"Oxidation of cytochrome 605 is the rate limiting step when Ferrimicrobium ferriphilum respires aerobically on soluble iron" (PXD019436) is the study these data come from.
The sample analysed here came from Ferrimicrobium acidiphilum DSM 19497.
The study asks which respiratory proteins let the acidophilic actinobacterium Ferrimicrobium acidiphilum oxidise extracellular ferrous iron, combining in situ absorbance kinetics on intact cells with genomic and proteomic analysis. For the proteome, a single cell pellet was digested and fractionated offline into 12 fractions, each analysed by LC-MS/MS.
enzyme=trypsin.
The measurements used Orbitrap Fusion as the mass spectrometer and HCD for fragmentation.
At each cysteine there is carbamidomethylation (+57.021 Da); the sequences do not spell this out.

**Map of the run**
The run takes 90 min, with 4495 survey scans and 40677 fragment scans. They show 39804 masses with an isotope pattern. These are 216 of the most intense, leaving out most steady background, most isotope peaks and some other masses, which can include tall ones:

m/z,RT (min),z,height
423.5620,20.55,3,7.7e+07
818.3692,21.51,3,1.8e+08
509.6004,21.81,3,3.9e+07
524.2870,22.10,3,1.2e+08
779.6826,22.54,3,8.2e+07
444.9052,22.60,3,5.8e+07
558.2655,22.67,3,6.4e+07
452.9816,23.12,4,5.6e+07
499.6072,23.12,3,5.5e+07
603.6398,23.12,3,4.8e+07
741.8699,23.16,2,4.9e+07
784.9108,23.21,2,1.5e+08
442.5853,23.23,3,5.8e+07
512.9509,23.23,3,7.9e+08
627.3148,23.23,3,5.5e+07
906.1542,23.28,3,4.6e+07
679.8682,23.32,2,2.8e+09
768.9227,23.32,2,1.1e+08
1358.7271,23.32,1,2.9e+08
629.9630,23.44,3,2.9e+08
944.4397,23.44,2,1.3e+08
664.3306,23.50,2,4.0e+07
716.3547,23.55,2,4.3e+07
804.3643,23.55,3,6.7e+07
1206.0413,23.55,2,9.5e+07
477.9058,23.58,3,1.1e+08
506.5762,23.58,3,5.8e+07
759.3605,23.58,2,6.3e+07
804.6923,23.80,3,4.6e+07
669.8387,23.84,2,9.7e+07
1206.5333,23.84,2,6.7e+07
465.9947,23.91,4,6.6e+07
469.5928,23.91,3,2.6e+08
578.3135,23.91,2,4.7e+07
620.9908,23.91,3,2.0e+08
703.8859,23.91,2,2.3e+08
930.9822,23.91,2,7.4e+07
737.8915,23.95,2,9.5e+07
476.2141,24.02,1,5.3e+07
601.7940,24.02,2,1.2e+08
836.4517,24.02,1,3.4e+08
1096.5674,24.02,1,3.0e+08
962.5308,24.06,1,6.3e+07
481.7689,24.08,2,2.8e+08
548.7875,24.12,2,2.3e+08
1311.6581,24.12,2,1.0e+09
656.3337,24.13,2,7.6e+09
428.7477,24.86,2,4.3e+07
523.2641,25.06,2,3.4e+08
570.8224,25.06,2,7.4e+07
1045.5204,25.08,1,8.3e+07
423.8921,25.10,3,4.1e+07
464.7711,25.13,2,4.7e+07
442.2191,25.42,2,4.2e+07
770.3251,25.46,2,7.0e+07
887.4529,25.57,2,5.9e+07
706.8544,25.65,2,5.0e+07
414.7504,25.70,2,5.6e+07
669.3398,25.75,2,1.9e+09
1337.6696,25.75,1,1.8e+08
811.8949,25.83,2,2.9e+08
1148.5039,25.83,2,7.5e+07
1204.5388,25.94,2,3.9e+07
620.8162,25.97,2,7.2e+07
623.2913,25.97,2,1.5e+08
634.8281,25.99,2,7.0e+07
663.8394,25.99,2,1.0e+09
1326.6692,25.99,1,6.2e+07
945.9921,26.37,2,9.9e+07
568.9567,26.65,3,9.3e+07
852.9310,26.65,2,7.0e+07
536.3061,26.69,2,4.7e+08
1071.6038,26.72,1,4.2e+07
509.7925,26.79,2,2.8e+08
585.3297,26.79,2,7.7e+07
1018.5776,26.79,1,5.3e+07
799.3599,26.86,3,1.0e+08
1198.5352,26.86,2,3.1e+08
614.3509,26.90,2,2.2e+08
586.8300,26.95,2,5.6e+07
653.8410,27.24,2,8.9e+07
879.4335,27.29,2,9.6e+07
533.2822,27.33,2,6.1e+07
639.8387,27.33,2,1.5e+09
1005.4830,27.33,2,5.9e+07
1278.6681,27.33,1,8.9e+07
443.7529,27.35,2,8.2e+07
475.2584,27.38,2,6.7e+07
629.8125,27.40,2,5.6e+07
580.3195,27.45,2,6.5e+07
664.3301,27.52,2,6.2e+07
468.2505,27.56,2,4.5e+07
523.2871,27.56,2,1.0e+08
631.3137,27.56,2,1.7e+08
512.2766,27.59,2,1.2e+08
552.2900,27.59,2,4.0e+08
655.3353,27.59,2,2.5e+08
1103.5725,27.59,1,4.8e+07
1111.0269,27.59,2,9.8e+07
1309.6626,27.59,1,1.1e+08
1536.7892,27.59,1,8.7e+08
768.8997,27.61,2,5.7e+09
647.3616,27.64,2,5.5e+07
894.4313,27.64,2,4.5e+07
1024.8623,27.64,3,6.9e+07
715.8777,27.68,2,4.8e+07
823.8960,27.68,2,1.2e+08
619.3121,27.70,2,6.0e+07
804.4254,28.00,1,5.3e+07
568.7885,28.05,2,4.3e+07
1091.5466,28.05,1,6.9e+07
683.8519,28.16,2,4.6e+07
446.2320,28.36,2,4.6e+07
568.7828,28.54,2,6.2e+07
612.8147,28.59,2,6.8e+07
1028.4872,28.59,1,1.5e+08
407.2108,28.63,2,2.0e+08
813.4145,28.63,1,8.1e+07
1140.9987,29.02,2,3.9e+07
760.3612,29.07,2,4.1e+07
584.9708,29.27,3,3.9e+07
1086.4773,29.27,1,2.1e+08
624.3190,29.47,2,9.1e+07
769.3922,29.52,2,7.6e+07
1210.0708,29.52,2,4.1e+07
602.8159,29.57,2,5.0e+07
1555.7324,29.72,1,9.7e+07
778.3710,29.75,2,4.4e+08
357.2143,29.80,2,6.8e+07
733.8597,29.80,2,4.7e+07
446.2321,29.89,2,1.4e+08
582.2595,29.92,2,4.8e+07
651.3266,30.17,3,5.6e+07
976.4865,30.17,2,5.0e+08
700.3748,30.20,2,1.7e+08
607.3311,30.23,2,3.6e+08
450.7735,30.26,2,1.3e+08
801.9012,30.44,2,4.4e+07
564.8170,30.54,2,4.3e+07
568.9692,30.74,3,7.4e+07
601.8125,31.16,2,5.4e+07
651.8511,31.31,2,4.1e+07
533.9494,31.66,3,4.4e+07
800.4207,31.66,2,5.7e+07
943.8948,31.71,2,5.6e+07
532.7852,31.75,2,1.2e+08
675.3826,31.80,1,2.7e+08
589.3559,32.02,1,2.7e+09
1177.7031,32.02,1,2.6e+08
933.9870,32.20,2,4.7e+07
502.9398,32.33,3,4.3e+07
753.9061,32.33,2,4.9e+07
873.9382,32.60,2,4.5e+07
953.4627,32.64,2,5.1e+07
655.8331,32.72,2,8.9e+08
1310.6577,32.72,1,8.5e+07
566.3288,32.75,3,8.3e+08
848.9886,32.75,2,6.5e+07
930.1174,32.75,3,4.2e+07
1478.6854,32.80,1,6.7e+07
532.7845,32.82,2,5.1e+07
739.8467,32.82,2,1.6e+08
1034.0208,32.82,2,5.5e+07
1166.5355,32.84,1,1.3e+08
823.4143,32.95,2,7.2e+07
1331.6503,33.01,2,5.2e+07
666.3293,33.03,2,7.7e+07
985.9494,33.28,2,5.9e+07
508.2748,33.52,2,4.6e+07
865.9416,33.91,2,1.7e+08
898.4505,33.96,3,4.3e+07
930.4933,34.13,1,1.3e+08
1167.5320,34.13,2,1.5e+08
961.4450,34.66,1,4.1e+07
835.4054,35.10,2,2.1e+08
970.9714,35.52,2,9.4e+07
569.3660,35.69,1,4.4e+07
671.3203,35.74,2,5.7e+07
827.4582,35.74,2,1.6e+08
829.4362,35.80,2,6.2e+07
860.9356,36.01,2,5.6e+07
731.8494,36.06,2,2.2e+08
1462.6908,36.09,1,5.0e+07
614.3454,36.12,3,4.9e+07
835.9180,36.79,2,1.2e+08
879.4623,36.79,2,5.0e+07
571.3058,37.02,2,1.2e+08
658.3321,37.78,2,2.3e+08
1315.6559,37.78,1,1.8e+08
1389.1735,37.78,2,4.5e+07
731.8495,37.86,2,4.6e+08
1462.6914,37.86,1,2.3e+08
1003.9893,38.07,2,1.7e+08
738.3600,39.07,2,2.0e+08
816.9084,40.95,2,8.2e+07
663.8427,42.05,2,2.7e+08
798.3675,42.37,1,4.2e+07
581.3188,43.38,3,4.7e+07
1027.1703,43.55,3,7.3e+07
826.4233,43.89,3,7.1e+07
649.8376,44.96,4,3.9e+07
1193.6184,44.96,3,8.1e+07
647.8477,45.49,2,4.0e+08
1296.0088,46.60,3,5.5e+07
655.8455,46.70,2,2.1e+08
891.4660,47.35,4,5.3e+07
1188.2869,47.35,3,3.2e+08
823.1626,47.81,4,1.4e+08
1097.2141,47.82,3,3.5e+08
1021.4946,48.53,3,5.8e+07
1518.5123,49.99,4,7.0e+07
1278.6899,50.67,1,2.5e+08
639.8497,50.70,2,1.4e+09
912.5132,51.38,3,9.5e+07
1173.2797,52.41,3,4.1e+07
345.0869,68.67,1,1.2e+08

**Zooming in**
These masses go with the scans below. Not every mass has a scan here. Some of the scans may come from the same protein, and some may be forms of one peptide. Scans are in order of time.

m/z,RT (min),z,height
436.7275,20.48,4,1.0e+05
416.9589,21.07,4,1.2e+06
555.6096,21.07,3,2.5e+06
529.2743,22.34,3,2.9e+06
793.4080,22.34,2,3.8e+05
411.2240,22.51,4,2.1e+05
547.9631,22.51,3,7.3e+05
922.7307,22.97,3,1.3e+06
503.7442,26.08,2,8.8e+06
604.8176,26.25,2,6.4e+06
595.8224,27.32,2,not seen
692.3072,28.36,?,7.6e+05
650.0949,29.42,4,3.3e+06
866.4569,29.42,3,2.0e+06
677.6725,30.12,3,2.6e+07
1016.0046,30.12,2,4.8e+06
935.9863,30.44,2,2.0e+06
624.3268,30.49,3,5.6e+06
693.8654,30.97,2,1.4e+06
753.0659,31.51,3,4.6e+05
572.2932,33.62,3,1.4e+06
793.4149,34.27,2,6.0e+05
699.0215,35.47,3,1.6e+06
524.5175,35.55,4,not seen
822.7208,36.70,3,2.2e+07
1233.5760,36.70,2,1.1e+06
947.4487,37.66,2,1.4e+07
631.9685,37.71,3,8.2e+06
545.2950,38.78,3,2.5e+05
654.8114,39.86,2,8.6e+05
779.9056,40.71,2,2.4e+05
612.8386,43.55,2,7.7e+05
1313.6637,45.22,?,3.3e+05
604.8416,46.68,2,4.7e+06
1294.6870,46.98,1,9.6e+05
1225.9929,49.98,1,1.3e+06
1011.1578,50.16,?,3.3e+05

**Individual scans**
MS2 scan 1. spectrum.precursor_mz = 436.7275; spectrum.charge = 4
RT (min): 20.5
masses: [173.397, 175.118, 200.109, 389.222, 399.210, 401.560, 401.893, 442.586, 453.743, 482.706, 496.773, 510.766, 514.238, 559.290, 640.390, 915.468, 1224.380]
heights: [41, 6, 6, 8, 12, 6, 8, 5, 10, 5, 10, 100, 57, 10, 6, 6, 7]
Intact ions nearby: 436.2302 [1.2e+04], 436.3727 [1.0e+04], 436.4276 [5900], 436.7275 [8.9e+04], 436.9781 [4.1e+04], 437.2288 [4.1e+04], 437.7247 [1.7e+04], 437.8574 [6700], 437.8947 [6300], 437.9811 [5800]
Matched peaks: y1 +R 175.118 | y3 +SH 399.210 | y3++ 200.109 | y4 +D 514.238 | b7++ 389.222 | b8++ +E 453.743 | b9++ +N 510.766 | b10++ +P 559.290
Matches: {"LRLEGAHENPIDSHR": "99%"}
Source protein: HTH-type transcriptional regulator IscR (iscR, A0A0D8FUL1)

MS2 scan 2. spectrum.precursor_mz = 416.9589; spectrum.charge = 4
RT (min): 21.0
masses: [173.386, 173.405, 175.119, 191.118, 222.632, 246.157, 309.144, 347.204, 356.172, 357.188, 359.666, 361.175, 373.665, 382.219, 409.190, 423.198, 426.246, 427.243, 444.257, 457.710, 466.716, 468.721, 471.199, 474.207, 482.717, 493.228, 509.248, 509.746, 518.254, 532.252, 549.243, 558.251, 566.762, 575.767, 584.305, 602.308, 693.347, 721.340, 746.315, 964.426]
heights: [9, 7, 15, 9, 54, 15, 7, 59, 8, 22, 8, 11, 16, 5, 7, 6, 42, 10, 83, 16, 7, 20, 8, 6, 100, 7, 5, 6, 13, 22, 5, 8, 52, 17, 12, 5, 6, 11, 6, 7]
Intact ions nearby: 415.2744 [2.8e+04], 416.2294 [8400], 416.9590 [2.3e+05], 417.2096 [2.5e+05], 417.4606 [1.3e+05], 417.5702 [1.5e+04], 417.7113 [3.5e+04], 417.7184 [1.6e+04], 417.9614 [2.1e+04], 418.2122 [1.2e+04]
Matched peaks: y1 +R 175.119 | y2 +A 246.157 | y3 +T 347.204 | y4 +P 444.257 | y4++ 222.632 | b3 +FAH 356.172 | b4 +D 471.199 | b6 +LH 721.340 | b6++ 361.175 | b8 +NE 964.426 | b8++ 482.717 | b9++ +V 532.252 | b10++ +S 575.767 | y4-H2O 426.246 | b7-H2O++ 409.190 | b8-NH3++ 474.207 | b10-H2O++ 566.762 | a2 191.118 | a6 693.347
Matches: {"FAHDLHNEVSAPTAR": "99%"}
Source protein: Thymidylate synthase ThyX (thyX, A0A0D8FYU4)

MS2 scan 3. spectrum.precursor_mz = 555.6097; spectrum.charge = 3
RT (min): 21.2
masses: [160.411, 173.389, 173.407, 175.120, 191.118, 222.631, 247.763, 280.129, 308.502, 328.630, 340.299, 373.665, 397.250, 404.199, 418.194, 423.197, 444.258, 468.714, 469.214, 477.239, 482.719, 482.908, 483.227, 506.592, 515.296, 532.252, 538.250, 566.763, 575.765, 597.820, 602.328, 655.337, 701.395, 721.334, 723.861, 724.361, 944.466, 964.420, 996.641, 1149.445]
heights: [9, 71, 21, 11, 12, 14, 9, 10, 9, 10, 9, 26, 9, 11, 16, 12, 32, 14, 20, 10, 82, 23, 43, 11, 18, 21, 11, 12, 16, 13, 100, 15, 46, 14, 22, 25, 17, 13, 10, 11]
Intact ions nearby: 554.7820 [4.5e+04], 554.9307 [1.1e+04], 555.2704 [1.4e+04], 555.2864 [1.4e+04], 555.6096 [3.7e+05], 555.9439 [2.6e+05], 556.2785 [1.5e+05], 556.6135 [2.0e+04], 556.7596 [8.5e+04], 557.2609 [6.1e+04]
Same neutral mass as scan 2, in a different charge state and at about the same time. Shared peaks include that scan's b6, b8, b8++, b9++, b10++, y1, y4 and y4++.
Matched peaks: y1 +R 175.120 | y4 +PTA 444.258 | y4++ 222.631 | y5 +A 515.296 | y6 +S 602.328 | y7 +V 701.395 | y9 +NE 944.466 | y11++ +LH 597.820 | y12++ +D 655.337 | y13++ +H 723.861 | y13+++ 482.908 | b6 721.334 | b7++ +N 418.194 | b8 +E 964.420 | b8++ 482.719 | b9++ +V 532.252 | b10++ +S 575.765 | b10-H2O++ 566.763 | a2 191.118 | y13++ M+1 724.361
Matches: {"FAHDLHNEVSAPTAR": "99%"}
Source protein: Thymidylate synthase ThyX (thyX, A0A0D8FYU4)

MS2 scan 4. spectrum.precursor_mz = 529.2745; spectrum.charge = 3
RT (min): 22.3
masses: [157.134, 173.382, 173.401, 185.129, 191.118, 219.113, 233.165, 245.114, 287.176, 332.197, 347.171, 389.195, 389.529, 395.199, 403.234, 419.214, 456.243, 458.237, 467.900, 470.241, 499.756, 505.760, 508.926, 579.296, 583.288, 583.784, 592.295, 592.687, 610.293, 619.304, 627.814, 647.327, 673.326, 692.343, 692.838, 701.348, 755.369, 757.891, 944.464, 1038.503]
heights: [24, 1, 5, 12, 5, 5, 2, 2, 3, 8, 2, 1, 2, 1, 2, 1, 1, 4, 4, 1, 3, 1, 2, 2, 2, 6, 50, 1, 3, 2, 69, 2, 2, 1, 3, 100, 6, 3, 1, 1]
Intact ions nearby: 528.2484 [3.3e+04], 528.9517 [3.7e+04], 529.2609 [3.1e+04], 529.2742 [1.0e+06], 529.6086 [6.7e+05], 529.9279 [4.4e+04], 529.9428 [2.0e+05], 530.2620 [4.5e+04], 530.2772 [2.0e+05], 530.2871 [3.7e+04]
Matched peaks: y2 +PE 245.114 | y4 +GR 458.237 | y7 +PAE 755.369 | y8++ +R 456.243 | y9++ +S 499.756 | y11++ +QG 592.295 | y12++ +A 627.814 | y13++ +F 701.348 | y13+++ 467.900 | y14++ +L 757.891 | b2 +AL 185.129 | b3 +F 332.197 | b4 +A 403.234 | y10-NH3 1038.503 | y11-H2O++ 583.288 | y11-NH3++ 583.784 | y12-NH3++ 619.304 | y13-H2O++ 692.343 | y13-NH3++ 692.838 | a2 157.134 | internal FA-CO 191.118 | internal FA 219.113 | internal FAQ 347.171
Matches: {"ALFAQGSRPAEGRPE": "99%"}
Source protein: DNA-directed RNA polymerase subunit beta' (rpoC, A0A0D8FX28)

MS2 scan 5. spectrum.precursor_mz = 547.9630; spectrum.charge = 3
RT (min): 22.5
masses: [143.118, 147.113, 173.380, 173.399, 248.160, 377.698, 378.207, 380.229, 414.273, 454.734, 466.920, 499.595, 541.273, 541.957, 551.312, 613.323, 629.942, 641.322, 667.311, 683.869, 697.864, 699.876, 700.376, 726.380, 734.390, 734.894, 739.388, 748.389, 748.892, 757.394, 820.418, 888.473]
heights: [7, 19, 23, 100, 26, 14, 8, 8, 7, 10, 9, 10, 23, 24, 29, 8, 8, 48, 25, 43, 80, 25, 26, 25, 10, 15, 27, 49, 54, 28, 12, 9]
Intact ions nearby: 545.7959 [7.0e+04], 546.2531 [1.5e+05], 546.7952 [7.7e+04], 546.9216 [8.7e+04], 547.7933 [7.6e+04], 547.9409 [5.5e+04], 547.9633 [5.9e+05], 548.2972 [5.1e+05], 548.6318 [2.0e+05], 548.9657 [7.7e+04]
Matched peaks: y1 +K 147.113 | y2 +T 248.160 | y10++ 551.312 | y13++ +PAE 699.876 | y13+++ 466.920 | b5 541.273 | b7++ +GR 377.698 | b12++ 641.322 | b13++ +I 697.864 | b14++ +T 748.389 | b14-H2O++ 739.388 | parent-H2O+++ 541.957 | y13++ M+1 700.376 | b14++ M+1 748.892
Matches: {"SRPAEGRPELMGITK": "90%"}
Source protein: DNA-directed RNA polymerase subunit beta' (rpoC, A0A0D8FX28)

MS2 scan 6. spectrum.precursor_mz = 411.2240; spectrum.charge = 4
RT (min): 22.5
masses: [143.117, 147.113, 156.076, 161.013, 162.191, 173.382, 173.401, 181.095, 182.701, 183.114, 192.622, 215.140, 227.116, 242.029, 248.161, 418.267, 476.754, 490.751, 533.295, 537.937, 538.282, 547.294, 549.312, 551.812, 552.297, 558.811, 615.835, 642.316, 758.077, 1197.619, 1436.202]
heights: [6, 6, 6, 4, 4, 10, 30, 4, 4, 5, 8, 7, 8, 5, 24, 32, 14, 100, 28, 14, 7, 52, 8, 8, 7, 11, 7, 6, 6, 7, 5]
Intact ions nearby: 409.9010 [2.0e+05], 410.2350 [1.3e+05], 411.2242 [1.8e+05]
Matched peaks: y1 +K 147.113 | y2 +T 248.161 | y4 +GI 418.267 | y5 +M 549.312 | y11++ 615.835 | b9++ 490.751 | b10++ +L 547.294 | b2-NH3 227.116 | b10-H2O++ 538.282 | internal IT 215.140
Matches: {"SRPAEGRPELMGITK": "90%"}
Source protein: DNA-directed RNA polymerase subunit beta' (rpoC, A0A0D8FX28)

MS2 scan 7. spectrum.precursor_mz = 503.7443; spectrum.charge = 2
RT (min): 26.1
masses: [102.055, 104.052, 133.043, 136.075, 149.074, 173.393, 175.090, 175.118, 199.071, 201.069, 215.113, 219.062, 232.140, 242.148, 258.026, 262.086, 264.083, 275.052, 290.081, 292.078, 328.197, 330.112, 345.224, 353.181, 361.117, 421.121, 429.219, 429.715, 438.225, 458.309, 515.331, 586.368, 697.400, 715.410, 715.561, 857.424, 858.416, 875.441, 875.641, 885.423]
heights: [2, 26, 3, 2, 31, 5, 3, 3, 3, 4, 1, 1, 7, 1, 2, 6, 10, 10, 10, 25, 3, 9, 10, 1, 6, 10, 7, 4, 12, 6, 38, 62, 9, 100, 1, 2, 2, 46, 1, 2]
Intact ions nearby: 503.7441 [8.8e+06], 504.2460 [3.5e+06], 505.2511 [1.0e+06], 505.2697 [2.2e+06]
Matched peaks: y1 +R 175.118 | y2 +G 232.140 | y3 +L 345.224 | y4 +L 458.309 | y5 +G 515.331 | y6 +A 586.368 | y7 +E 715.410 | y8 +C 875.441 | y8++ 438.225 | b2 +MC 292.078 | b3 +E 421.121 | y2-NH3 215.113 | y3-NH3 328.197 | y7-H2O 697.400 | y8-H2O 857.424 | y8-NH3 858.416 | y8-H2O++ 429.219 | y8-NH3++ 429.715 | a2 264.083 | internal AGL 242.148 | internal CE-CO 262.086 | internal CE 290.081 | internal CEA 361.117 | Imm-E 102.055 | Imm-M 104.052 | Imm-C(cam) 133.043
Matches: {"MCEAGLLGR": "99%"}
Source protein: 3-hydroxybutyryl-CoA dehydrogenase (fadB21, A0A0D8FYK9)

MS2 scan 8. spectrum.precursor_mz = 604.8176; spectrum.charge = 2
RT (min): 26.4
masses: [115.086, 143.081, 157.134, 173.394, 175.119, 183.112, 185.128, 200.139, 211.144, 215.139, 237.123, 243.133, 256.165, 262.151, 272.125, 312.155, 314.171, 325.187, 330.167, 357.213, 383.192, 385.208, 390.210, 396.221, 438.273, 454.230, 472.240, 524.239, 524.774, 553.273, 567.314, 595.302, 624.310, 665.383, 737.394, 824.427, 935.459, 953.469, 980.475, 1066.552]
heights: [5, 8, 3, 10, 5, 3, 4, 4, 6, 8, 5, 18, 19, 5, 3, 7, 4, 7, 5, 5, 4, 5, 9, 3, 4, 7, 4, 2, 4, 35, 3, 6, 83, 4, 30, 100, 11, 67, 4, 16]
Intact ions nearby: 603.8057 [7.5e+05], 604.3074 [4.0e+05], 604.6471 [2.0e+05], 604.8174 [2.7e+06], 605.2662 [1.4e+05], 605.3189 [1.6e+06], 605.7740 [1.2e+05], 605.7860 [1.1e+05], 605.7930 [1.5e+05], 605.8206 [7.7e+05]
Matched peaks: y1 +R 175.119 | y2 +S 262.151 | y3 +Q 390.210 | y4 +Y 553.273 | y5 +A 624.310 | y6 +I 737.394 | y7 +S 824.427 | y8 +E 953.469 | y9 +L 1066.552 | b2 +AA 143.081 | b3 +L 256.165 | b4 +E 385.208 | b5 +S 472.240 | y8-H2O 935.459 | y9-H2O++ 524.774 | b5-H2O 454.230 | b6-H2O 567.314 | a2 115.086 | a4 357.213 | internal AL-CO 157.134 | internal AL 185.128 | internal LE-CO 215.139 | internal LE 243.133 | internal LES-H2O 312.155 | internal ALE 314.171 | internal LES 330.167
Matches: {"AALESIAYQSR": "99%"}
Source protein: Glycerol kinase (glpK2, A0A0D8FQZ6)

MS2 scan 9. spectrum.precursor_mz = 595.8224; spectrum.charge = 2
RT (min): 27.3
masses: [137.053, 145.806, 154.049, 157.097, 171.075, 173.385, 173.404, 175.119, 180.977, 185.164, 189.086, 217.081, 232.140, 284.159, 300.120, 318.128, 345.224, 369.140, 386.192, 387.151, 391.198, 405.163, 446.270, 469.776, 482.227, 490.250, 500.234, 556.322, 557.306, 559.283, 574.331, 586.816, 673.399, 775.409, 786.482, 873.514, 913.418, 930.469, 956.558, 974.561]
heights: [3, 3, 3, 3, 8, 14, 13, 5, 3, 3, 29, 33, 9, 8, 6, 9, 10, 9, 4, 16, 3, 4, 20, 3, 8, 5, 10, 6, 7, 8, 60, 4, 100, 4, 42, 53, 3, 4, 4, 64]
Matched peaks: y1 +R 175.119 | y2 +G 232.140 | y3 +I 345.224 | y4 +T 446.270 | y5 +Q 574.331 | y6 +V 673.399 | y7 +L 786.482 | y8 +S 873.514 | y9 +T 974.561 | b2 +SE 217.081 | b3 +T 318.128 | b4 +S 405.163 | y5-H2O 556.322 | y5-NH3 557.306 | y9-H2O 956.558 | b3-H2O 300.120 | b4-H2O 387.151 | b5-H2O 500.234 | a2 189.086 | parent-H2O++ 586.816
Matches: {"SETSLVQTIGR": "99%"}
Source protein: UvrABC system protein B (uvrB2, A0A0D8FUI3)

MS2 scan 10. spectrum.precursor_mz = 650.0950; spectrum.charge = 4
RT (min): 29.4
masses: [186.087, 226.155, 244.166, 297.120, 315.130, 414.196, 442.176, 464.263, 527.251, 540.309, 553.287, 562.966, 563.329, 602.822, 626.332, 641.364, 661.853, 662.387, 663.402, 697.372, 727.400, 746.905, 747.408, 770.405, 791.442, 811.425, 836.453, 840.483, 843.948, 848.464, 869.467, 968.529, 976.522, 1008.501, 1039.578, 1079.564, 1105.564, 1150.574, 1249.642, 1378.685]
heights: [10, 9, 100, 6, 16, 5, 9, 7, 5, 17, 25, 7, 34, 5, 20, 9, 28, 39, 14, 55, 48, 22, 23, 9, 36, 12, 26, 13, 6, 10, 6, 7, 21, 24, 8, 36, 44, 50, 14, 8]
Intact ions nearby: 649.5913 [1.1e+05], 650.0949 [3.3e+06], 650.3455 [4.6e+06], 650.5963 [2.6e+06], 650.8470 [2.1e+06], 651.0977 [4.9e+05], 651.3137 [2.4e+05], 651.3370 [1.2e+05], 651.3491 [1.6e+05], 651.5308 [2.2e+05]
Matched peaks: y2 +PK 244.166 | y6 641.364 | y7 +E 770.405 | y8 +V 869.467 | y10++ +PL 540.309 | y12++ +GD 626.332 | y13++ +A 661.853 | y14++ +A 697.372 | y15++ +V 746.905 | y16++ +E 811.425 | y24++ 1249.642 | b4 464.263 | b5 +V 563.329 | b7 +VE 791.442 | b8 +G 848.464 | b9 +Q 976.522 | b10 +E 1105.564 | b10++ 553.287 | b11++ +V 602.822 | y2-H2O 226.155 | internal GQ 186.087 | internal EGQ-H2O 297.120 | internal EGQ 315.130 | internal VEGQ 414.196 | y15++ M+1 747.408
Matches: {"VHLNVVEGQEVAAGDPLVEGPKDPK": "99%"}
Source protein: DNA-directed RNA polymerase subunit beta' (rpoC, A0A0D8FX28)

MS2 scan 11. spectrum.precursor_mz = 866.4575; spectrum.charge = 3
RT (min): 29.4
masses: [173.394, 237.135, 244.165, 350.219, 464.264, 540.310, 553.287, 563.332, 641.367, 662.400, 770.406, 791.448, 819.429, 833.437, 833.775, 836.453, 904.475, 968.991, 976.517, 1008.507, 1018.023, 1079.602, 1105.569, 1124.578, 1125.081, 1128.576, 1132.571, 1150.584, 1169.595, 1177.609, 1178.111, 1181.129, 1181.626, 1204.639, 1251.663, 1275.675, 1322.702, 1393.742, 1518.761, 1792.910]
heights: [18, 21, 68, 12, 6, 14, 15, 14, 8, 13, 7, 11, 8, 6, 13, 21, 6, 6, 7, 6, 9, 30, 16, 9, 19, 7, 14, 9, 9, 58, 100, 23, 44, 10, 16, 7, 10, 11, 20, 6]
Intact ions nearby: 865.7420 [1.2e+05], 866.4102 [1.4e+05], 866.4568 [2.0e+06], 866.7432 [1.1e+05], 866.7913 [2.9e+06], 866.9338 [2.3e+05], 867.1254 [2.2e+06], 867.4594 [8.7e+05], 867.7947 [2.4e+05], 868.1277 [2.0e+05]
Same neutral mass as scan 10, at another charge and at about the same time. Shared peaks include that scan's b7, b9, b10, b10++, y2, y6, y7 and y10++.
Matched peaks: y2 +PK 244.165 | y6 641.367 | y7 +E 770.406 | y10 +PLV 1079.602 | y10++ 540.310 | y12 +GD 1251.663 | y13 +A 1322.702 | y14 +A 1393.742 | y20++ 1018.023 | y22++ +NV 1124.578 | y23++ +L 1181.129 | y24+++ +H 833.437 | b2 +VH 237.135 | b3 +L 350.219 | b4 +N 464.264 | b5 +V 563.332 | b6 +V 662.400 | b7 +E 791.448 | b9 +GQ 976.517 | b10 +E 1105.569 | b10++ 553.287 | b11 +V 1204.639 | b12 +A 1275.675 | b15 +AGD 1518.761 | b23++ 1177.609 | y24+++ M+1 833.775 | y22++ M+1 1125.081 | b23++ M+1 1178.111 | y23++ M+1 1181.626
Matches: {"VHLNVVEGQEVAAGDPLVEGPKDPK": "99%"}
Source protein: DNA-directed RNA polymerase subunit beta' (rpoC, A0A0D8FX28)

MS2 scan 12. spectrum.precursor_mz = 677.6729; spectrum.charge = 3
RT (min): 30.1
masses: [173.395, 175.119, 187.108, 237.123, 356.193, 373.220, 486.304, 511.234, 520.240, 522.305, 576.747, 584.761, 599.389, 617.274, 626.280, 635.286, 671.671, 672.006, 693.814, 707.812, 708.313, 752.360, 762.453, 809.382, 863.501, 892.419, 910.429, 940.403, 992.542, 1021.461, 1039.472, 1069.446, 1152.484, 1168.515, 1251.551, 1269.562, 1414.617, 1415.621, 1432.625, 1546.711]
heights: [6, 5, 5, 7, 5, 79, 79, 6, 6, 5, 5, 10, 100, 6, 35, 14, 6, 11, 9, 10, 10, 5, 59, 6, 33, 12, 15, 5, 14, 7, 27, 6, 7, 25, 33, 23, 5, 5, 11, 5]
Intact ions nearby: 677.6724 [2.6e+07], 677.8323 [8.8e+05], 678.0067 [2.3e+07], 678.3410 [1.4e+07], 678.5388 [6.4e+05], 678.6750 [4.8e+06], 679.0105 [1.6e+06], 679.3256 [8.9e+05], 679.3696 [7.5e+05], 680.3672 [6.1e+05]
Matched peaks: y1 +R 175.119 | y3 +PT 373.220 | y4 +L 486.304 | y5 +L 599.389 | y6 +Y 762.453 | y7 +T 863.501 | y8 +E 992.542 | b2 +VS 187.108 | b5 +VVH 522.305 | b7 +DD 752.360 | b8 +G 809.382 | b9 +T 910.429 | b10 +E 1039.472 | b10++ 520.240 | b11 +E 1168.515 | b11++ 584.761 | b12 +T 1269.562 | b12++ 635.286 | b13 +Y 1432.625 | y3-NH3 356.193 | b9-H2O 892.419 | b10-H2O 1021.461 | b10-H2O++ 511.234 | b12-H2O 1251.551 | b12-H2O++ 626.280 | b13-H2O 1414.617 | b13-H2O++ 707.812 | parent-H2O+++ 671.671 | parent-H2O+++ M+1 672.006 | b13-H2O++ M+1 708.313 | b13-H2O M+1 1415.621
Matches: {"VSVVHDDGTEETYLLPTR": "99%"}
Source protein: DNA-directed RNA polymerase subunit beta' (rpoC, A0A0D8FX28)

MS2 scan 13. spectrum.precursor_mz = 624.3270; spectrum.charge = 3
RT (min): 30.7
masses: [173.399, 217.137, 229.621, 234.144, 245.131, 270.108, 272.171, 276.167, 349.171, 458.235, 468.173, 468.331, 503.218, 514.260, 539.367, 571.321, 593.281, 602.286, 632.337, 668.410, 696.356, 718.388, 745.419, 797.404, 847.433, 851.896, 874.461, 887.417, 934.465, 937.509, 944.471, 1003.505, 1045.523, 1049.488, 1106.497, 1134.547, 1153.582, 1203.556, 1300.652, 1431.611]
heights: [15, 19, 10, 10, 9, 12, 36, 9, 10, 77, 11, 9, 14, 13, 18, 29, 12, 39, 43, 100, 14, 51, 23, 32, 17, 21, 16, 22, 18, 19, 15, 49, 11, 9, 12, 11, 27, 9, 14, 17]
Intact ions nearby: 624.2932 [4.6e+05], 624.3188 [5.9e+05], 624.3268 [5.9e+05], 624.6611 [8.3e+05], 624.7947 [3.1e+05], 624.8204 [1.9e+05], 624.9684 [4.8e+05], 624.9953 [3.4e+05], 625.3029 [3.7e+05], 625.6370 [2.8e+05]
Matched peaks: y4 458.235 | y4++ 229.621 | y5 +L 571.321 | y6 +F 718.388 | y7 +E 847.433 | y8 +S 934.465 | y9 +D 1049.488 | y11 +PG 1203.556 | y11++ 602.286 | b4 468.331 | b5 +A 539.367 | b6 +E 668.410 | b9 +PGD 937.509 | b11 +SE 1153.582 | b12 +F 1300.652 | y11-H2O++ 593.281 | internal PGD 270.108
Matches: {"RVLVAEPGDSEFLPGER": "99%"}
Source protein: DNA-directed RNA polymerase subunit beta' (rpoC, A0A0D8FX28)

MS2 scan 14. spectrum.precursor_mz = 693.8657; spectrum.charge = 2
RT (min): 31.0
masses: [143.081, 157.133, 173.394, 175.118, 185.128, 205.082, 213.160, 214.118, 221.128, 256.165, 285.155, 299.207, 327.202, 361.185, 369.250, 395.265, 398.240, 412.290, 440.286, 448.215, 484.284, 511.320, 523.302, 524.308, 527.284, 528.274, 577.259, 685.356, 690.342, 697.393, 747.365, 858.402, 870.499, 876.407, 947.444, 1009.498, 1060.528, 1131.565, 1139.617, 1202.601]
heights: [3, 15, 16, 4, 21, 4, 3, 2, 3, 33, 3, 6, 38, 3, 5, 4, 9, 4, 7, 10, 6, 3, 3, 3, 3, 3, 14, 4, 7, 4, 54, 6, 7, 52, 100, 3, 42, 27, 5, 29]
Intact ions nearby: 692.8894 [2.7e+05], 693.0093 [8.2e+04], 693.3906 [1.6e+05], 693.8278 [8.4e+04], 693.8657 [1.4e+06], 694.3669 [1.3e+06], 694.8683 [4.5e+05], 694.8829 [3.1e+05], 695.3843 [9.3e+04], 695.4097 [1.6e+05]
Matched peaks: y1 +R 175.118 | y3 +GE 361.185 | y4 +S 448.215 | y5 +E 577.259 | y6 +I 690.342 | y7 +G 747.365 | y8 +E 876.407 | y9 +A 947.444 | y10 +L 1060.528 | y11 +A 1131.565 | y12 +A 1202.601 | b2 +AI 185.128 | b3 +A 256.165 | b4 +A 327.202 | b5 +L 440.286 | b6 +A 511.320 | b8 +EG 697.393 | y8-H2O 858.402 | a2 157.133 | a4 299.207 | a5 412.290 | parent-NH3++ 685.356 | internal AA 143.081 | internal IAAL 369.250
Matches: {"AIAALAEGIESGER": "99%"}
Source protein: UvrABC system protein B (uvrB2, A0A0D8FUI3)

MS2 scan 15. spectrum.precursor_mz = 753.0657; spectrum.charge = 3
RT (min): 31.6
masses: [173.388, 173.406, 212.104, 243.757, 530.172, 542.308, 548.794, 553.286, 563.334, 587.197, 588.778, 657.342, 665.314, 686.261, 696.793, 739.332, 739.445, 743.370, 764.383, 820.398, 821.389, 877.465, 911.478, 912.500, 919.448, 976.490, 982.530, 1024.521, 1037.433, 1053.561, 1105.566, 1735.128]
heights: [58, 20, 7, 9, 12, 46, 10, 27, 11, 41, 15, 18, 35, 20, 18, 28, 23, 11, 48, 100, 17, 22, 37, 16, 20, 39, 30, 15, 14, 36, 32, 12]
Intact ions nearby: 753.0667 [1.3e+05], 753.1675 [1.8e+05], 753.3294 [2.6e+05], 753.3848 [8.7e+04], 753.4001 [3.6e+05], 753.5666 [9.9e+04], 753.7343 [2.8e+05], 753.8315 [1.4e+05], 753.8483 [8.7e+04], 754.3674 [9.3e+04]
Against scan 11, this peptide measures about 340.18 Da lighter. Shared peaks include that scan's b5, b10 and b10++. Shifted by that mass: that scan's y12 to 911.478 (y9 here), y13 to 982.530 (y10 here), y14 to 1053.561 (y11 here).
Matched peaks: y7 739.445 | y9 +GD 911.478 | y10 +A 982.530 | y11 +A 1053.561 | b5 563.334 | b10 1105.566 | b10++ 553.286
Matches: {"VHLNVVEGQEVAAGDPLVEGPK": "90%"}
Source protein: DNA-directed RNA polymerase subunit beta' (rpoC, A0A0D8FX28)

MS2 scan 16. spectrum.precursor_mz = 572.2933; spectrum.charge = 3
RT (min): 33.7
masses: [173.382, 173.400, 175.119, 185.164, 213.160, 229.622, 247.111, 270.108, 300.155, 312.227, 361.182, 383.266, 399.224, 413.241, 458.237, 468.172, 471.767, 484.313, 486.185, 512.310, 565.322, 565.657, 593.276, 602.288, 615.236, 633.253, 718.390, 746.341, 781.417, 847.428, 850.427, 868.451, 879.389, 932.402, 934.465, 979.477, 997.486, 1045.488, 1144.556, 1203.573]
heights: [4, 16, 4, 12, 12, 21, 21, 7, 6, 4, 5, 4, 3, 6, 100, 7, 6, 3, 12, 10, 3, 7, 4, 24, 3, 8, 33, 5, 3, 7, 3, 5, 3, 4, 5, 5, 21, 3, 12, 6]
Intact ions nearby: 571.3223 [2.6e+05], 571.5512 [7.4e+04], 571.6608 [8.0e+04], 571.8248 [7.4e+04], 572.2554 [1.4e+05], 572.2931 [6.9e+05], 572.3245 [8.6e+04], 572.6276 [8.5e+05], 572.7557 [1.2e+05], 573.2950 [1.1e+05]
Relative to scan 13, the neutral mass is about 156.10 Da lighter. The peaks in common include that scan's y4, y4++, y6, y7, y8, y11 and y11++. Shifted by that mass: scan 13's b4 to 312.227 (b3 here), b5 to 383.266 (b4 here), b6 to 512.310 (b5 here), b9 to 781.417 (b8 here), b11 to 997.486 (b10 here).
Matched peaks: y1 +R 175.119 | y3 +GE 361.182 | y4 +P 458.237 | y4++ 229.622 | y6 +FL 718.390 | y7 +E 847.428 | y8 +S 934.465 | y11 +PGD 1203.573 | y11++ 602.288 | b2 +VL 213.160 | b3 +V 312.227 | b4 +A 383.266 | b5 +E 512.310 | b8 +PGD 781.417 | b9 +S 868.451 | b10 +E 997.486 | b11 +F 1144.556 | y11-H2O++ 593.276 | b9-H2O 850.427 | b10-H2O 979.477 | a2 185.164 | a5 484.313 | internal PGD 270.108 | internal VAE 300.155 | internal LVAE 413.241 | internal PGDSE 486.185 | internal PGDSEF 633.253
Matches: {"VLVAEPGDSEFLPGER": "99%"}
Source protein: DNA-directed RNA polymerase subunit beta' (rpoC, A0A0D8FX28)

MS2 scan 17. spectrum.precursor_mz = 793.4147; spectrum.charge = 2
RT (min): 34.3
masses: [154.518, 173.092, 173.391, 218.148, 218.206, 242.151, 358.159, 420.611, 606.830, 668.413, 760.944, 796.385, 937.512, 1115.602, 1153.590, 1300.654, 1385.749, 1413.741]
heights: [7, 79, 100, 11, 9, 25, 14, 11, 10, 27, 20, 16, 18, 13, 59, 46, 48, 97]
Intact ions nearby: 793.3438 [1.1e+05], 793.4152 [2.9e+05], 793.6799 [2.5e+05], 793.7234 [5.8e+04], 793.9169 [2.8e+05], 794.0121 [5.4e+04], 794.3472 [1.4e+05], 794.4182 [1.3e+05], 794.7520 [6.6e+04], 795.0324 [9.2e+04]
Against scan 13, the neutral mass is about 285.14 Da lighter. Recurring here: that scan's b6, b9, b11 and b12. Shifted by that mass: that scan's y4 to 173.092 (y2 here).
Matched peaks: y2 +PG 173.092 | b6 668.413 | b9 +PGD 937.512 | b11 +SE 1153.590 | b12 +F 1300.654 | b13 +L 1413.741 | a13 1385.749
Matches: {"RVLVAEPGDSEFLPG": "90%"}
Source protein: DNA-directed RNA polymerase subunit beta' (rpoC, A0A0D8FX28)

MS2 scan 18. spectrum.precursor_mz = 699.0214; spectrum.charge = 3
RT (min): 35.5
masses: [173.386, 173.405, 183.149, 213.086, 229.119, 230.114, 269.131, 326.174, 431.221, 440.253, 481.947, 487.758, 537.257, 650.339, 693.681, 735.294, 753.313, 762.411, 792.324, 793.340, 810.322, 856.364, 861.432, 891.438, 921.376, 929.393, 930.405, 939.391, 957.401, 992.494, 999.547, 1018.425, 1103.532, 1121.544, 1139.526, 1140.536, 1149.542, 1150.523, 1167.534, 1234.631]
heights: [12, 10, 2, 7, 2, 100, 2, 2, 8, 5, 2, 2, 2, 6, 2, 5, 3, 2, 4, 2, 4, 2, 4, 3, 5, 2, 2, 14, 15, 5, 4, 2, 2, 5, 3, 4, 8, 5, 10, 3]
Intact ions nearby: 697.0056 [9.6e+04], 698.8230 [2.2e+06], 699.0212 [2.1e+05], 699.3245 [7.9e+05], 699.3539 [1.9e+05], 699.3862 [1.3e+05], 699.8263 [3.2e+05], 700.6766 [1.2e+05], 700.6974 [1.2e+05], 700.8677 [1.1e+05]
Matched peaks: y6 762.411 | y7 +E 891.438 | y8 +T 992.494 | y9 +E 1121.544 | y10 +L 1234.631 | b4 537.257 | b4++ 269.131 | b5 +L 650.339 | b7 +PN 861.432 | b7++ 431.221 | b8++ +L 487.758 | y9-H2O 1103.532
Matches: {"RHQDLPNLETEMLEEIK": "90%"}
Source protein: DNA-directed RNA polymerase subunit beta' (rpoC, A0A0D8FX28)

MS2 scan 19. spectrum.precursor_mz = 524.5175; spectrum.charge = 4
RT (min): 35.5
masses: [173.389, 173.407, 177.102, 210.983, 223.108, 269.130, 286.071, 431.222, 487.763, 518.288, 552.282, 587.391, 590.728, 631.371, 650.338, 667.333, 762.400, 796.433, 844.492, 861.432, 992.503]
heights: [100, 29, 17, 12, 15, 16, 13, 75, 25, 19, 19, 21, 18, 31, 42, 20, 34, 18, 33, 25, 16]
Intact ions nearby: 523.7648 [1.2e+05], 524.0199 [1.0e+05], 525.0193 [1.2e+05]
Same neutral mass as scan 18, at another charge and at about the same time. Recurring here: that scan's b4++, b5, b7, b7++, b8++, y6 and y8.
Matched peaks: y4 518.288 | y5 +L 631.371 | y6 +M 762.400 | y8 +TE 992.503 | b4++ 269.130 | b5 +L 650.338 | b7 +PN 861.432 | b7++ 431.222 | b8++ +L 487.763 | b9++ +E 552.282 | b11++ +TE 667.333
Matches: {"RHQDLPNLETEMLEEIK": "99%"}
Source protein: DNA-directed RNA polymerase subunit beta' (rpoC, A0A0D8FX28)

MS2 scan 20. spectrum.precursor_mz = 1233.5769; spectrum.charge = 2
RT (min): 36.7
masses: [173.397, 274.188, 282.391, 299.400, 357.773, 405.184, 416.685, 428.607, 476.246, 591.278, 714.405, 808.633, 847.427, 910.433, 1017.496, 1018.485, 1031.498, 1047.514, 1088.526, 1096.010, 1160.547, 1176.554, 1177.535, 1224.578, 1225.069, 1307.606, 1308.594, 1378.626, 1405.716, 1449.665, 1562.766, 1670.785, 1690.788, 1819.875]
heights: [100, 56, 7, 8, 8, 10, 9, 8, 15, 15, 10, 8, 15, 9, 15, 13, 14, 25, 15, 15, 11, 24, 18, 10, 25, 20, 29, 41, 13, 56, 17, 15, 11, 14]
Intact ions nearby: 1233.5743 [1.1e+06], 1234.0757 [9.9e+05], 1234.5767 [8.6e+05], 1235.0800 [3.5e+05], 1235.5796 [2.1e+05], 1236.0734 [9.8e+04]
Matched peaks: y2 +VR 274.188 | y4 +SD 476.246 | y5 +D 591.278 | y8 +GAK 847.427 | y10 +AE 1047.514 | y11 +E 1176.554 | y12 +M 1307.606 | y13 +A 1378.626 | y14 +A 1449.665 | y15 +L 1562.766 | y16 +Q 1690.788 | y17 +E 1819.875 | y17++ 910.433 | y19++ +LE 1031.498 | y20++ +E 1096.010 | b3 +FQE 405.184 | b8 1017.496 | b9 +A 1088.526 | parent-H2O++ 1224.578 | parent-NH3++ 1225.069
Matches: {"FQELEEQLAAMEAEGAKDSDVR": "99%"}
Source protein: DNA-directed RNA polymerase subunit beta' (rpoC, A0A0D8FX28)

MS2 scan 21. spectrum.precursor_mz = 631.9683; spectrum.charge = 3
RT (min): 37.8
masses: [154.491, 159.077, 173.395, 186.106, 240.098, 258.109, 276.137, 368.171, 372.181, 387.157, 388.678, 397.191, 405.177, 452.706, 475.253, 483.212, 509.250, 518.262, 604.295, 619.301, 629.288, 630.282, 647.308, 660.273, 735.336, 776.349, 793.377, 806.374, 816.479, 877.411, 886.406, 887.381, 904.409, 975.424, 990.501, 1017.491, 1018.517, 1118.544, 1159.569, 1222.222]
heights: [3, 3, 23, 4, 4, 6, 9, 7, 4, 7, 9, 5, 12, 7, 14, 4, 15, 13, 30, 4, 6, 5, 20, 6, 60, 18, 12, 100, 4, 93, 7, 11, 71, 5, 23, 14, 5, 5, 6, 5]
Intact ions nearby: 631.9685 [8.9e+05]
Compared with scan 20, the neutral mass is about 572.26 Da lighter. Shared peaks include scan 20's b3 and b8. Shifted by that mass: scan 20's y10 to 475.253 (y5 here), y11 to 604.295 (y6 here), y12 to 735.336 (y7 here), y13 to 806.374 (y8 here), y14 to 877.411 (y9 here).
Matched peaks: y5 475.253 | y6 +E 604.295 | y7 +M 735.336 | y7++ 368.171 | y8 +A 806.374 | y9 +A 877.411 | y10 +L 990.501 | y11 +Q 1118.544 | b2 +FQ 276.137 | b3 +E 405.177 | b4 +L 518.262 | b5 +E 647.308 | b6 +E 776.349 | b7 +Q 904.409 | b8 +L 1017.491 | b10 +AA 1159.569 | b5-H2O 629.288 | b5-NH3 630.282 | b7-H2O 886.406 | b7-NH3 887.381 | internal QE-H2O 240.098 | internal QE 258.109 | internal ELE 372.181
Matches: {"FQELEEQLAAMEAEGAK": "99%"}
Source protein: DNA-directed RNA polymerase subunit beta' (rpoC, A0A0D8FX28)

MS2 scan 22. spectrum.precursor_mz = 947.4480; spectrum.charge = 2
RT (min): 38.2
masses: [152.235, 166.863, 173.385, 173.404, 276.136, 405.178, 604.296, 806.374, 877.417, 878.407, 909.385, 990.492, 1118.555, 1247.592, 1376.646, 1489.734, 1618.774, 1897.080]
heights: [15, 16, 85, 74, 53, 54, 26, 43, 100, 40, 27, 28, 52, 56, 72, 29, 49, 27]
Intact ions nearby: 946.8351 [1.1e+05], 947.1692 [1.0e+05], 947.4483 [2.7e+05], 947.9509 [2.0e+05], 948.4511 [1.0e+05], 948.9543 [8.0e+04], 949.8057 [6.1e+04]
Same neutral mass as scan 21, at another charge and at about the same time. The peaks in common include scan 21's b2, b3, y6, y8, y9, y10 and y11.
Matched peaks: y6 604.296 | y8 +AM 806.374 | y9 +A 877.417 | y10 +L 990.492 | y11 +Q 1118.555 | y12 +E 1247.592 | y13 +E 1376.646 | y14 +L 1489.734 | y15 +E 1618.774 | b2 +FQ 276.136 | b3 +E 405.178
Matches: {"FQELEEQLAAMEAEGAK": "99%"}
Source protein: DNA-directed RNA polymerase subunit beta' (rpoC, A0A0D8FX28)

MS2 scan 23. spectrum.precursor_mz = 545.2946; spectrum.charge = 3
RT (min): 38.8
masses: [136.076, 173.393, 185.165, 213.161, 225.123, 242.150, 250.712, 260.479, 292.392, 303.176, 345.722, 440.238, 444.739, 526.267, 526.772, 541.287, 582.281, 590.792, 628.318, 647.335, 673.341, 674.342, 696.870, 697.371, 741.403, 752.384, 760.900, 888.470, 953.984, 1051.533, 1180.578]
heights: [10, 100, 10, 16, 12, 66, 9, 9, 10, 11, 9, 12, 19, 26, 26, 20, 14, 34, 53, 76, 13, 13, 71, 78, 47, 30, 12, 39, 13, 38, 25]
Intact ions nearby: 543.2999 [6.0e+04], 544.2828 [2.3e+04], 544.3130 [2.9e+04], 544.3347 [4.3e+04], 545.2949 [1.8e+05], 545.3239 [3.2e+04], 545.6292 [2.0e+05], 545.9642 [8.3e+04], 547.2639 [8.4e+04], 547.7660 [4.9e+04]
Matched peaks: y3 +GAR 303.176 | y4 +H 440.238 | y5 +T 541.287 | y6 +S 628.318 | y7 +L 741.403 | y8 +F 888.470 | y8++ 444.739 | y9 +Y 1051.533 | y9++ 526.267 | y10 +E 1180.578 | y10++ 590.792 | y11++ +L 647.335 | y12++ +V 696.870 | y13++ +Q 760.900 | b2 +LQ 242.150 | y10-NH3++ 582.281 | y13-NH3++ 752.384 | b2-NH3 225.123 | internal VL-CO 185.165 | internal VL 213.161 | Imm-Y 136.076 | y9++ M+1 526.772 | y12++ M+1 697.371
Matches: {"LQVLEYFLSTHGAR": "99%"}
Source protein: DNA-directed RNA polymerase subunit beta' (rpoC, A0A0D8FX28)

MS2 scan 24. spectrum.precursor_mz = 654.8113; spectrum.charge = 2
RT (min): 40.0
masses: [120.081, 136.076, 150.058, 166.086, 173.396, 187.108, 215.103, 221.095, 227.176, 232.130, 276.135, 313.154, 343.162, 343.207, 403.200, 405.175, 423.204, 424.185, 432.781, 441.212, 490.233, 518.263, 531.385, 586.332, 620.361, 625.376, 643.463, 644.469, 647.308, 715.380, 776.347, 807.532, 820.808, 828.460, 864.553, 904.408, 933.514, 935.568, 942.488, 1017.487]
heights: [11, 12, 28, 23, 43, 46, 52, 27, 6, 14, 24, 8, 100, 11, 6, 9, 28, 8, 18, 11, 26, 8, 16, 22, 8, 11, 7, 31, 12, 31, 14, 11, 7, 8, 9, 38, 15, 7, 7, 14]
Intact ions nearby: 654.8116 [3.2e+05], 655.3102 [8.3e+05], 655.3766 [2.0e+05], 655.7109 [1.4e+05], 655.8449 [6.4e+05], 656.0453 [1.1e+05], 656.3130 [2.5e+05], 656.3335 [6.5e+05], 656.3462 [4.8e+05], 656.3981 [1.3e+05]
Against scan 22, this peptide measures about 585.27 Da lighter. Recurring here: scan 22's b2 and b3. Moved by the same mass: scan 22's y8 to 221.095 (y2 here).
Matched peaks: y1 +M 150.058 | y2 +A 221.095 | b2 +FQ 276.135 | b3 +E 405.175 | b4 +L 518.263 | b5 +E 647.308 | b6 +E 776.347 | b7 +Q 904.408 | b8 +L 1017.487 | Imm-F 120.081
Matches: {"FQELEEQLAAM": "99%"}
Source protein: DNA-directed RNA polymerase subunit beta' (rpoC, A0A0D8FX28)

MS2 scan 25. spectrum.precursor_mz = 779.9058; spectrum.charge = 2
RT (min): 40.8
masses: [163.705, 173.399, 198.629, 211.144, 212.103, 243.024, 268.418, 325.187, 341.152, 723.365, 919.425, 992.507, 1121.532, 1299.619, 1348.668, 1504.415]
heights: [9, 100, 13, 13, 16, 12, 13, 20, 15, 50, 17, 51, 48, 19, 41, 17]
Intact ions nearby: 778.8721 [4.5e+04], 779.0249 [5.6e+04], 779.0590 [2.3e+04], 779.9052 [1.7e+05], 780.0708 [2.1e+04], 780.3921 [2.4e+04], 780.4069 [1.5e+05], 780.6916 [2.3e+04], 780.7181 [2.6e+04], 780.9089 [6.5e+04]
Against scan 18, this peptide measures about 536.25 Da lighter. Recurring here: scan 18's y8 and y9. Moved by the same mass: that scan's b7 to 325.187 (b3 here).
Matched peaks: y8 992.507 | y9 +E 1121.532 | y11 +NL 1348.668 | y12++ +P 723.365 | b2 +LP 211.144 | b3 +N 325.187 | b11 1299.619 | internal PN 212.103
Matches: {"LPNLETEMLEEIK": "99%"}
Source protein: DNA-directed RNA polymerase subunit beta' (rpoC, A0A0D8FX28)

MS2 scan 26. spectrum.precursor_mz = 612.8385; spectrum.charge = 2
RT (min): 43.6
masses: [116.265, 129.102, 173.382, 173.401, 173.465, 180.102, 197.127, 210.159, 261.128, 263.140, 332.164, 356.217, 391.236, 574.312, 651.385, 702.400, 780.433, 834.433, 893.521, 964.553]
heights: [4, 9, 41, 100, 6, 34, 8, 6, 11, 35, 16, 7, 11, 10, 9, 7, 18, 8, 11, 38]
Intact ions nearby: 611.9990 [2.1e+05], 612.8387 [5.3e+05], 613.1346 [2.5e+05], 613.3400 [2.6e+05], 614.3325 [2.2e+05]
Matched peaks: y2 +PF 263.140 | y3 +K 391.236 | y5 +LF 651.385 | y6 +E 780.433 | y7 +L 893.521 | y8 +A 964.553 | b2 +LM[Oxidation] 261.128 | b3 +A 332.164 | b7 834.433 | b2-CH4SO 197.127 | internal LEL 356.217
Matches: {"LM[Oxidation]ALELFKPF": "99%"}
Source protein: DNA-directed RNA polymerase subunit beta' (rpoC, A0A0D8FX28)

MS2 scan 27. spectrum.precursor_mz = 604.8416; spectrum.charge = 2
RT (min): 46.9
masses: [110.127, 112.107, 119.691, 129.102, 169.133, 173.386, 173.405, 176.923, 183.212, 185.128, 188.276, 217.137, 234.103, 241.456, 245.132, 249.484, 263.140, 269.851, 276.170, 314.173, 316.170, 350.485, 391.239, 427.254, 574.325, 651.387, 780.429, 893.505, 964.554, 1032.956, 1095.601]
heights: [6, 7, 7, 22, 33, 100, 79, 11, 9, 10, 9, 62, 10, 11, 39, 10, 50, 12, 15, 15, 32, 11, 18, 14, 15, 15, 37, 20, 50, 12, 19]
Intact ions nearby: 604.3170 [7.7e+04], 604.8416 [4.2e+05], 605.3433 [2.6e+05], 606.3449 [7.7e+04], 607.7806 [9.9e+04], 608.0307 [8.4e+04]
Against scan 26, this peptide measures about 15.99 Da lighter. Recurring here: scan 26's y2, y3, y5, y6 and y8. Shifted by that mass: scan 26's b2 to 245.132, b3 to 316.170.
Matched peaks: y2 +PF 263.140 | y3 +K 391.239 | y5 +LF 651.387 | y6 +E 780.429 | y8 +AL 964.554 | y9 +M 1095.601 | b2 +LM 245.132 | b3 +A 316.170 | a2 217.137 | internal AL 185.128 | internal FK 276.170 | internal ALE 314.173 | internal ALEL 427.254
Matches: {"LMALELFKPF": "99%"}
Source protein: DNA-directed RNA polymerase subunit beta' (rpoC, A0A0D8FX28)

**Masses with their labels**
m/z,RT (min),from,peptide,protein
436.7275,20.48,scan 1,LRLEGAHENPIDSHR,iscR
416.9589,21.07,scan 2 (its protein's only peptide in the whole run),FAHDLHNEVSAPTAR,thyX (rests on one peptide)
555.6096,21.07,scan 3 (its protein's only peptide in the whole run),FAHDLHNEVSAPTAR,thyX (rests on one peptide)
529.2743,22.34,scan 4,ALFAQGSRPAEGRPE,rpoC
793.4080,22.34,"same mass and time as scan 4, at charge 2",ALFAQGSRPAEGRPE,rpoC
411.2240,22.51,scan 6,SRPAEGRPELMGITK,rpoC
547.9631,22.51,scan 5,SRPAEGRPELMGITK,rpoC
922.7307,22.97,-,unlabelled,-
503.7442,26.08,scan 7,MCEAGLLGR,fadB21
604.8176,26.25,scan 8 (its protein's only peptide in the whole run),AALESIAYQSR,glpK2 (rests on one peptide)
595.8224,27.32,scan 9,SETSLVQTIGR,uvrB2
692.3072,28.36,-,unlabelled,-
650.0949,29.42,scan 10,VHLNVVEGQEVAAGDPLVEGPKDPK,rpoC
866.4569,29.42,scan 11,VHLNVVEGQEVAAGDPLVEGPKDPK,rpoC
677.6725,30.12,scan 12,VSVVHDDGTEETYLLPTR,rpoC
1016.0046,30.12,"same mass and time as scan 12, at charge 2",VSVVHDDGTEETYLLPTR,rpoC
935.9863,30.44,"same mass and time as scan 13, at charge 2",RVLVAEPGDSEFLPGER,rpoC
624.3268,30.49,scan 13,RVLVAEPGDSEFLPGER,rpoC
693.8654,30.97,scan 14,AIAALAEGIESGER,uvrB2
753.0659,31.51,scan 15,VHLNVVEGQEVAAGDPLVEGPK,rpoC
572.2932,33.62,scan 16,VLVAEPGDSEFLPGER,rpoC
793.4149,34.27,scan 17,RVLVAEPGDSEFLPG,rpoC
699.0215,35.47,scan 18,RHQDLPNLETEMLEEIK,rpoC
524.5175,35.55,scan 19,RHQDLPNLETEMLEEIK,rpoC
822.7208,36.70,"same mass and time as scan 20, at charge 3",FQELEEQLAAMEAEGAKDSDVR,rpoC
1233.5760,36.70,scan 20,FQELEEQLAAMEAEGAKDSDVR,rpoC
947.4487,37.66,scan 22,FQELEEQLAAMEAEGAK,rpoC
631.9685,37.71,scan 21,FQELEEQLAAMEAEGAK,rpoC
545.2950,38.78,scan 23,LQVLEYFLSTHGAR,rpoC
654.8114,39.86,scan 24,FQELEEQLAAM,rpoC
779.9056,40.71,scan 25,LPNLETEMLEEIK,rpoC
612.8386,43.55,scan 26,LM[Oxidation]ALELFKPF,rpoC
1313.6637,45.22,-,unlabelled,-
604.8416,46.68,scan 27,LMALELFKPF,rpoC
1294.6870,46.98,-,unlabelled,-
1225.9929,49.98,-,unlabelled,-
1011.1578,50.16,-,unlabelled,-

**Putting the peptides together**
- Scans 4, 5, 6, 10, 11, 12, 13, 15, 16, 17, 18, 19, 20, 21, 22, 23, 24, 25, 26 and 27: 15 peptides of DNA-directed RNA polymerase subunit beta' (rpoC, A0A0D8FX28). These scans cover residues 151-167, 181-202, 465-474, 840-853, 1058-1100, 1145-1161 and 1173-1193 of its 1281 residues.
- Scans 9 and 14: 2 peptides of UvrABC system protein B (uvrB2, A0A0D8FUI3). These scans cover residues 19-32 and 528-538 of its 661 residues.